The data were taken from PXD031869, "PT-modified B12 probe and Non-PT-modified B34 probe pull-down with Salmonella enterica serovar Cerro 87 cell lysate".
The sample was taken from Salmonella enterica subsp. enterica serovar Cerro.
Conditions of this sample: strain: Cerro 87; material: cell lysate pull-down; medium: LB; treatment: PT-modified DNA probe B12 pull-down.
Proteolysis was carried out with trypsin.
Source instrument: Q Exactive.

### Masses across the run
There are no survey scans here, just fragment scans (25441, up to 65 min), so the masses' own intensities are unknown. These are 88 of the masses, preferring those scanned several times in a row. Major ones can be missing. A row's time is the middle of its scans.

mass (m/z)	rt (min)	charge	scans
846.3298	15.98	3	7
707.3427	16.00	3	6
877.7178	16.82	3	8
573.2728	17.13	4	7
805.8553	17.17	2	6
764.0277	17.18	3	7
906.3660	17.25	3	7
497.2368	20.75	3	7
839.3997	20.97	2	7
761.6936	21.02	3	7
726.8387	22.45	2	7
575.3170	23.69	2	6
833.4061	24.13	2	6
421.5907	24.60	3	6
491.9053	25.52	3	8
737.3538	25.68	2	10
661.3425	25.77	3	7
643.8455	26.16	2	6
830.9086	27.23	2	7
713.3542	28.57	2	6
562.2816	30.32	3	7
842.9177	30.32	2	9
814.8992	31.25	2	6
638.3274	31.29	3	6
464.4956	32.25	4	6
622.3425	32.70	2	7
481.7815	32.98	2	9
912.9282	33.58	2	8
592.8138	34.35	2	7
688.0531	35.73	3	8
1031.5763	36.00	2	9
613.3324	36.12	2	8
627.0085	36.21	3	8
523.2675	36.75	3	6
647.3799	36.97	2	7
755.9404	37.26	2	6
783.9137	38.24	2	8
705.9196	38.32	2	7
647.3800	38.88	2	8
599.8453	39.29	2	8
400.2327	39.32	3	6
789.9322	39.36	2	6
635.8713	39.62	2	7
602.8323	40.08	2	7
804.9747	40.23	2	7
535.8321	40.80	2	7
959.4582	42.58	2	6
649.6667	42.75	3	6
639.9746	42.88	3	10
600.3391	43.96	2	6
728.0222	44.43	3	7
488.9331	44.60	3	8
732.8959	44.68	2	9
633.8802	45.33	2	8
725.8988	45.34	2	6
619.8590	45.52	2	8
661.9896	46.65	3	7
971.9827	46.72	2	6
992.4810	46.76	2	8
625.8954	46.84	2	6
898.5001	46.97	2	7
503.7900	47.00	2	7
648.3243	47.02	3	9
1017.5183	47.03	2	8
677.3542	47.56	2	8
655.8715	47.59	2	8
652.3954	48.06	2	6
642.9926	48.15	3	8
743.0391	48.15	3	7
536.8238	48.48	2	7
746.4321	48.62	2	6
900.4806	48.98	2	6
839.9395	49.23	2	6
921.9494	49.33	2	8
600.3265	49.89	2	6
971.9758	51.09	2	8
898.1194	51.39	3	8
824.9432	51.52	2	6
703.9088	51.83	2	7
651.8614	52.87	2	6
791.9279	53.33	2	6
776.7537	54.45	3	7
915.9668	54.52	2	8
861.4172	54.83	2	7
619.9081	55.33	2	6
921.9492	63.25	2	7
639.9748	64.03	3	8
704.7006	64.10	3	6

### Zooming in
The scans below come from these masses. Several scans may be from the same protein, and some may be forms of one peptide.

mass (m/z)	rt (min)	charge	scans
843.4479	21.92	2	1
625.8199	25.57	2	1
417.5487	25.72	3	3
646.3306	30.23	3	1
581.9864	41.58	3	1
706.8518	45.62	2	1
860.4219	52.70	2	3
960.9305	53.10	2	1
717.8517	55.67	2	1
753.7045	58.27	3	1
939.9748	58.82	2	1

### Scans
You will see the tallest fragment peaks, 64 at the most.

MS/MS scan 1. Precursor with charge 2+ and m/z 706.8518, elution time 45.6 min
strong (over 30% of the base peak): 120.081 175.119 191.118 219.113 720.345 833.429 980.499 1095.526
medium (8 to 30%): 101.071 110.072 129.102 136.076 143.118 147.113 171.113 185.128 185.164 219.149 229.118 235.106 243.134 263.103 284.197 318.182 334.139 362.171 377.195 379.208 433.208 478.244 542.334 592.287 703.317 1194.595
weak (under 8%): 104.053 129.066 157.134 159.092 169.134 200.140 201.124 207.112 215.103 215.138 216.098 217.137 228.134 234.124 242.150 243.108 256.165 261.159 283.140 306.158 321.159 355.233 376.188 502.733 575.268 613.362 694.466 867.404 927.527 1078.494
Candidate sequences: {"AFVDFLQNTAMR": "99%"}
Protein: DUF3053 domain-containing protein (A6E75_02730, A0A2T9Q9D6)
Marked peaks:
- 101.071: Imm-Q
- 104.053: Imm-M
- 120.081: Imm-F
- 175.119: y1
- 191.118: a2
- 215.103: internal VD
- 216.098: internal NT
- 219.113: b2
- 235.106: internal DF-CO
- 242.150: internal LQ
- 243.108: internal QN
- 261.159: internal FL
- 263.103: internal DF
- 306.158: y2
- 318.182: b3
- 362.171: internal FVD
- 376.188: internal DFL
- 377.195: y3
- 433.208: b4
- 478.244: y4
- 592.287: y5
- 703.317: y6-NH3
- 720.345: y6
- 833.429: y7
- 980.499: y8
- 1078.494: y9-NH3
- 1095.526: y9
- 1194.595: y10

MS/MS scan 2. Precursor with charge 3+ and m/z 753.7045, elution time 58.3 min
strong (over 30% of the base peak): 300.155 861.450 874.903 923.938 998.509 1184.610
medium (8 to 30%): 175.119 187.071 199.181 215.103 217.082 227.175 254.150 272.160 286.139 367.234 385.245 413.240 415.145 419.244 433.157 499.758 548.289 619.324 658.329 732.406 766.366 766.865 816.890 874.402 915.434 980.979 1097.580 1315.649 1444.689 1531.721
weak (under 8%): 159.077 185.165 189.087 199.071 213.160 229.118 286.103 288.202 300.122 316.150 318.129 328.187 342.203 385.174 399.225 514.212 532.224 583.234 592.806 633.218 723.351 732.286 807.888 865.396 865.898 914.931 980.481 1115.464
Candidate sequences: {"ADLIVDTSEMSVHELAEMLR": "99%"}
Protein: RNase adapter protein RapZ (rapZ, Q8ZLR8)
Marked peaks:
- 159.077: a2
- 175.119: y1
- 185.165: internal IV-CO
- 187.071: b2
- 189.087: internal TS
- 199.071: internal DT-H2O
- 199.181: internal LI-CO
- 213.160: internal IV
- 215.103: internal VD
- 217.082: internal DT
- 227.175: internal LI
- 229.118: internal DL
- 272.160: a3
- 288.202: y2
- 300.155: b3
- 316.150: internal VDT
- 318.129: internal TSE
- 328.187: internal IVD
- 342.203: internal DLI
- 385.245: a4
- 413.240: b4
- 419.244: y3
- 433.157: internal DTSE
- 499.758: y8++
- 548.289: y4
- 592.806: y10++
- 619.324: y5
- 658.329: y11++
- 732.406: y6
- 766.366: y13++
- 766.865: y13++ M+1
- 807.888: y14-H2O++
- 816.890: y14++
- 861.450: y7
- 865.396: y15-H2O++
- 865.898: y15-NH3++
- 874.402: y15++
- 874.903: y15++ M+1
- 914.931: y16-H2O++
- 915.434: y16-H2O++ M+1
- 923.938: y16++
- 980.481: y17++
- 980.979: y17++ M+1
- 998.509: y8
- 1097.580: y9
- 1184.610: y10
- 1315.649: y11
- 1444.689: y12
- 1531.721: y13

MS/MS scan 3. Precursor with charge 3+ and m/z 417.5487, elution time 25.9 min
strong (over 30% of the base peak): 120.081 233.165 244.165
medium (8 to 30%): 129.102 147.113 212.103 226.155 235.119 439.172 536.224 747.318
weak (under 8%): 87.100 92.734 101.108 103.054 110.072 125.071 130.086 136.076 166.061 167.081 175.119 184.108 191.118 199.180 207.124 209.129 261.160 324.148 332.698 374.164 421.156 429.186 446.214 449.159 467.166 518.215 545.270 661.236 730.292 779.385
Candidate sequences: {"FLPNPHWDPK": "98%"}
Protein: RNase adapter protein RapZ (rapZ, Q8ZLR8)
Marked peaks:
- 101.108: Imm-K
- 110.072: Imm-H
- 120.081: Imm-F
- 129.102: y1-H2O
- 130.086: y1-NH3
- 147.113: y1
- 184.108: internal PN-CO
- 207.124: internal PH-CO
- 212.103: internal PN
- 226.155: y2-H2O
- 233.165: a2
- 235.119: internal PH
- 244.165: y2
- 261.160: b2
- 324.148: internal HW
- 439.172: internal HWD
- 446.214: internal PNPH
- 536.224: internal PHWD
- 545.270: y4
- 747.318: internal PNPHWD
- 779.385: y6

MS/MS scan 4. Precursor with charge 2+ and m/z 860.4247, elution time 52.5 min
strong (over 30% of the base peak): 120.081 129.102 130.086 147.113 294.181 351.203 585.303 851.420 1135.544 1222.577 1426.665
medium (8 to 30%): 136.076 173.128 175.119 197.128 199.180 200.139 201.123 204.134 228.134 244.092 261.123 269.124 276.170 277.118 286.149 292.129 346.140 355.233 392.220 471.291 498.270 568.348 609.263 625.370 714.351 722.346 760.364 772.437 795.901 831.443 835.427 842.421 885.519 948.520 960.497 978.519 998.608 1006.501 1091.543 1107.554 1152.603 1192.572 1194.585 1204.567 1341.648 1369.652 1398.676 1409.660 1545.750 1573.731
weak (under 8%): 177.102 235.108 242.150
Candidate sequences: {"ERELTMVFESFGFK": "99%"}
Protein: RNase adapter protein RapZ (rapZ, Q8ZLR8)
Marked peaks:
- 120.081: Imm-F
- 129.102: y1-H2O
- 130.086: y1-NH3
- 147.113: y1
- 235.108: internal SF
- 269.124: b2-NH3
- 276.170: y2-H2O
- 277.118: internal FE
- 286.149: b2
- 292.129: internal SFG
- 294.181: y2
- 351.203: y3
- 498.270: y4
- 585.303: y5
- 714.351: y6
- 760.364: b6
- 795.901: y13++
- 851.420: prec-H2O++
- 1006.501: b8
- 1107.554: a9
- 1135.544: b9
- 1192.572: y10
- 1194.585: a10
- 1204.567: b10-H2O
- 1222.577: b10
- 1341.648: a11
- 1369.652: b11
- 1398.676: a12
- 1426.665: b12
- 1545.750: a13
- 1573.731: b13

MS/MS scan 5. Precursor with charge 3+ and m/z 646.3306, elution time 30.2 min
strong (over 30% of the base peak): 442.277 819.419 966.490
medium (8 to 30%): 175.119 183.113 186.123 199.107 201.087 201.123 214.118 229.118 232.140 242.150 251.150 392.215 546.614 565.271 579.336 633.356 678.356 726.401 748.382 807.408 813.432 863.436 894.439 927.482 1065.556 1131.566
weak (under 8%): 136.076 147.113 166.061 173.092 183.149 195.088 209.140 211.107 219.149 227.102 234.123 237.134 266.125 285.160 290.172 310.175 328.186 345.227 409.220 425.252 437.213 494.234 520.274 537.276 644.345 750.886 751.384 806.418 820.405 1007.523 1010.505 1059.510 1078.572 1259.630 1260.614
Candidate sequences: no confident match

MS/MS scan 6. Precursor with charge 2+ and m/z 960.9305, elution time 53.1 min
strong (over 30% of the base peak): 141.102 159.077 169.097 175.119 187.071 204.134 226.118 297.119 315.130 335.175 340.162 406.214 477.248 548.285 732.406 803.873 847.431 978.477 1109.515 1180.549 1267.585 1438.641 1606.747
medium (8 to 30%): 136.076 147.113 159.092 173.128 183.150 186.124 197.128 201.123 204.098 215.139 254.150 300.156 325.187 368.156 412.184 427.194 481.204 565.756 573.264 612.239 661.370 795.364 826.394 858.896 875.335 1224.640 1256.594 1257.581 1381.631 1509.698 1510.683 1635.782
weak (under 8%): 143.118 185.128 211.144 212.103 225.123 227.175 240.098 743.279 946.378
Candidate sequences: {"DAQPAGNSAMMDALAAAMGK": "99%"}
Protein: RNA-binding transcriptional accessory protein (A6E75_03385, A0A2T9Q9Q6)
Marked peaks:
- 141.102: internal PA-CO
- 147.113: y1
- 159.077: a2
- 169.097: internal PA
- 185.128: internal AL
- 186.124: y2-H2O
- 187.071: b2
- 204.134: y2
- 226.118: internal QP
- 297.119: b3-H2O
- 300.156: internal DAL
- 315.130: b3
- 335.175: y3
- 340.162: internal PAGN
- 406.214: y4
- 412.184: b4
- 427.194: internal PAGNS
- 477.248: y5
- 548.285: y6
- 661.370: y7
- 732.406: y8
- 795.364: y17-NH3++
- 803.873: y17++
- 847.431: y9
- 858.896: y18-H2O++
- 978.477: y10
- 1109.515: y11
- 1180.549: y12
- 1267.585: y13
- 1381.631: y14
- 1438.641: y15
- 1509.698: y16
- 1606.747: y17

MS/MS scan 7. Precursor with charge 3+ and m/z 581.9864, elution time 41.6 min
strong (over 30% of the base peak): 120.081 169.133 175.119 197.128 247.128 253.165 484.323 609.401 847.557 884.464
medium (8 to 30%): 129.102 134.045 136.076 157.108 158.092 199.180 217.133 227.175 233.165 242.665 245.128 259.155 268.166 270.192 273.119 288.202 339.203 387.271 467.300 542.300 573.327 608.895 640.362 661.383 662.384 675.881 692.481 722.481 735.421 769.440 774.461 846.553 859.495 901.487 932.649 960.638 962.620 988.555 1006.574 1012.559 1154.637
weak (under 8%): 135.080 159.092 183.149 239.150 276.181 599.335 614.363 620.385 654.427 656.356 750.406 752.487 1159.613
Candidate sequences: {"LRPMTGLDKPVAAFLD": "99%"}
Protein: RNase adapter protein RapZ (rapZ, Q8ZLR8)
Marked peaks:
- 120.081: Imm-F
- 134.045: y1
- 175.119: b3-H2O++
- 247.128: y2
- 253.165: b2-NH3
- 268.166: internal PVA
- 270.192: b2
- 339.203: internal PVAA
- 599.335: b5
- 640.362: b12++
- 656.356: b6
- 675.881: b13++
- 769.440: b7
- 884.464: b8
- 1012.559: b9

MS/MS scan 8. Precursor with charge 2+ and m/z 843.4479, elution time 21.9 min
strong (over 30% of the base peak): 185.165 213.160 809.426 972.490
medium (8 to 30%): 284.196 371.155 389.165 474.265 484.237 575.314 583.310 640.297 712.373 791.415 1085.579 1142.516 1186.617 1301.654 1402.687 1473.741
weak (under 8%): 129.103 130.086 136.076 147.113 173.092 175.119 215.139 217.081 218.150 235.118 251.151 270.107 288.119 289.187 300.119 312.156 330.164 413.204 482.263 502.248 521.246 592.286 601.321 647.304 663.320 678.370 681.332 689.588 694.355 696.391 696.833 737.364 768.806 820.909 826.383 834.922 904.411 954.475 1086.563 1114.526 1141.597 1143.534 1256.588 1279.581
Candidate sequences: {"LVATDTIYPHTGQAAK": "99%"}
Protein: RNA-binding transcriptional accessory protein (A6E75_03385, A0A2T9Q9Q6)
Marked peaks:
- 129.103: y1-H2O
- 130.086: y1-NH3
- 136.076: Imm-Y
- 147.113: y1
- 173.092: internal AT
- 185.165: a2
- 213.160: b2
- 215.139: internal TI
- 217.081: internal TD
- 218.150: y2
- 235.118: internal PH
- 270.107: internal ATD-H2O
- 284.196: b3
- 288.119: internal ATD
- 289.187: y3
- 312.156: internal DTI-H2O
- 330.164: internal DTI
- 389.165: internal ATDT
- 474.265: y5
- 482.263: b5-H2O
- 521.246: internal PHTGQ
- 575.314: y6
- 583.310: b6-H2O
- 592.286: internal PHTGQA
- 601.321: b6
- 694.355: y7-H2O
- 696.391: b7-H2O
- 712.373: y7
- 737.364: y14++
- 791.415: y8-H2O
- 809.426: y8
- 954.475: y9-H2O
- 972.490: y9
- 1085.579: y10
- 1186.617: y11
- 1301.654: y12
- 1402.687: y13
- 1473.741: y14

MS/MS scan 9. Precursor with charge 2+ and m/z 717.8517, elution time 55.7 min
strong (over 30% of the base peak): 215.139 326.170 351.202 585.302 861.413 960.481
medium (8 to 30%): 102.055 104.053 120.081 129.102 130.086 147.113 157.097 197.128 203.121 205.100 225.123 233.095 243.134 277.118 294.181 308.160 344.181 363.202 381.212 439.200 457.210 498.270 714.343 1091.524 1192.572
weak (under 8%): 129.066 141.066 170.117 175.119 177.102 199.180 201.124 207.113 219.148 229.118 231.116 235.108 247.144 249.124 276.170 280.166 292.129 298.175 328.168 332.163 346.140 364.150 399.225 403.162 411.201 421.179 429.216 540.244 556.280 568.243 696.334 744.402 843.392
Against scan 4, the neutral mass is about 285.15 Da lighter. The peaks in common include that scan's y1, y2, y3, y4, y5, y6 and y10.
Candidate sequences: {"ELTMVFESFGFK": "99%"}
Protein: RNase adapter protein RapZ (rapZ, Q8ZLR8)
Marked peaks:
- 102.055: a1
- 104.053: Imm-M
- 120.081: Imm-F
- 129.102: y1-H2O
- 130.086: y1-NH3
- 147.113: y1
- 203.121: internal MV-CO
- 205.100: internal TM-CO
- 207.113: internal SF-CO
- 215.139: a2
- 219.148: internal VF-CO
- 225.123: b2-H2O
- 231.116: internal MV
- 233.095: internal TM
- 235.108: internal SF
- 243.134: b2
- 247.144: internal VF
- 249.124: internal FE-CO
- 276.170: y2-H2O
- 277.118: internal FE
- 292.129: internal SFG
- 294.181: y2
- 326.170: b3-H2O
- 332.163: internal TMV
- 344.181: b3
- 346.140: internal FES-H2O
- 351.202: y3
- 364.150: internal FES
- 439.200: internal SFGF
- 457.210: b4-H2O
- 498.270: y4
- 556.280: b5-H2O
- 585.302: y5
- 696.334: y6-H2O
- 714.343: y6
- 861.413: y7
- 960.481: y8
- 1091.524: y9
- 1192.572: y10

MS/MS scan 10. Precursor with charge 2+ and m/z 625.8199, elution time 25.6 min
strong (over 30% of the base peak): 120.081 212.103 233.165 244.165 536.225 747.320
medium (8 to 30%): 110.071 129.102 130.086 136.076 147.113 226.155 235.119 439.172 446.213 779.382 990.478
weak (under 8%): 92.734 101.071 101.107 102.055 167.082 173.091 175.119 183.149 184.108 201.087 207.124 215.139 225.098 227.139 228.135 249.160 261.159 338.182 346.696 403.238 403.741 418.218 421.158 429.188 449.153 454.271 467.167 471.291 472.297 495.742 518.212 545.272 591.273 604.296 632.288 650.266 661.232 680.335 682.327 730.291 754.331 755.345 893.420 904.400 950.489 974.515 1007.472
Same neutral mass as scan 3, in a different charge state and at about the same time. Shared peaks include scan 3's b2, y1, y2, y4 and y6.
Candidate sequences: {"FLPNPHWDPK": "99%"}
Protein: RNase adapter protein RapZ (rapZ, Q8ZLR8)
Marked peaks:
- 101.107: Imm-K
- 110.071: Imm-H
- 120.081: Imm-F
- 129.102: y1-H2O
- 130.086: y1-NH3
- 147.113: y1
- 184.108: internal PN-CO
- 207.124: internal PH-CO
- 212.103: internal PN
- 226.155: y2-H2O
- 227.139: y2-NH3
- 233.165: a2
- 235.119: internal PH
- 244.165: y2
- 261.159: b2
- 439.172: internal HWD
- 446.213: internal PNPH
- 495.742: y8++
- 536.225: internal PHWD
- 545.272: y4
- 682.327: y5
- 747.320: internal PNPHWD
- 779.382: y6
- 893.420: y7
- 990.478: y8
- 1007.472: b8

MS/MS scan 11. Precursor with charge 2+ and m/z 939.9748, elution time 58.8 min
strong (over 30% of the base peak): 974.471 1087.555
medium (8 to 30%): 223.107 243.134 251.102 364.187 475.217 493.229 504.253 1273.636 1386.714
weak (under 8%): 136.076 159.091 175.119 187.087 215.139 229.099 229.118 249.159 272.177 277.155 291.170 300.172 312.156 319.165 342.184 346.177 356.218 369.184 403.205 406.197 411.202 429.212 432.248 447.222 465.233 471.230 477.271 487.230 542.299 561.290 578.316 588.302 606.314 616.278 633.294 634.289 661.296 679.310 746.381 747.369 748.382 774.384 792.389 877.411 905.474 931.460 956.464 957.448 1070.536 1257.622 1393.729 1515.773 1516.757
Candidate sequences: {"SYLELWLPMLETNNR": "99%"}
Protein: RNase adapter protein RapZ (rapZ, Q8ZLR8)
Marked peaks:
- 136.076: Imm-Y
- 159.091: Imm-W
- 175.119: y1
- 215.139: internal LE-CO
- 223.107: a2
- 229.099: internal PM
- 243.134: internal LE
- 249.159: internal YL-CO
- 251.102: b2
- 272.177: internal LW-CO
- 277.155: internal YL
- 300.172: internal LW
- 342.184: internal LPM
- 346.177: b3-H2O
- 356.218: internal LEL
- 364.187: b3
- 403.205: y3
- 406.197: internal YLE
- 411.202: internal ELW-H2O
- 429.212: internal ELW
- 465.233: a4
- 471.230: internal PMLE
- 475.217: b4-H2O
- 487.230: y4-NH3
- 493.229: b4
- 504.253: y4
- 542.299: internal LELW
- 578.316: a5
- 588.302: b5-H2O
- 606.314: b5
- 633.294: y5
- 746.381: y6
- 774.384: b6-H2O
- 792.389: b6
- 877.411: y7
- 905.474: b7
- 931.460: prec-NH3++
- 956.464: y8-H2O
- 957.448: y8-NH3
- 974.471: y8
- 1070.536: y9-NH3
- 1087.555: y9
- 1273.636: y10
- 1386.714: y11
- 1515.773: y12

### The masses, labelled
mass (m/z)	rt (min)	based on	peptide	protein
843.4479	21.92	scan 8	LVATDTIYPHTGQAAK	RNA-binding transcriptional accessory protein (A0A2T9Q9Q6)
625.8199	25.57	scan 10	FLPNPHWDPK	rapZ
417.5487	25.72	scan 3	FLPNPHWDPK	rapZ
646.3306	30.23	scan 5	unassigned	-
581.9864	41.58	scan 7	LRPMTGLDKPVAAFLD	rapZ
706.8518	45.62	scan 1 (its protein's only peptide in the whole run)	AFVDFLQNTAMR	DUF3053 domain-containing protein (A0A2T9Q9D6) (rests on one peptide)
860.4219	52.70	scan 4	ERELTMVFESFGFK	rapZ
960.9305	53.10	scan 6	DAQPAGNSAMMDALAAAMGK	RNA-binding transcriptional accessory protein (A0A2T9Q9Q6)
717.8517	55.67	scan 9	ELTMVFESFGFK	rapZ
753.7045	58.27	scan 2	ADLIVDTSEMSVHELAEMLR	rapZ
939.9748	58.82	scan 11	SYLELWLPMLETNNR	rapZ

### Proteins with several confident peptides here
- Scans 2, 3, 4, 7, 9, 10 and 11: 6 peptides of RNase adapter protein RapZ (rapZ, Q8ZLR8). These scans cover residues 130-149, 157-170, 185-210 and 224-238 of its 284 residues.
- Scans 6 and 8: 2 peptides of RNA-binding transcriptional accessory protein (A6E75_03385, A0A2T9Q9Q6). These scans cover residues 351-366 and 755-774 of its 776 residues.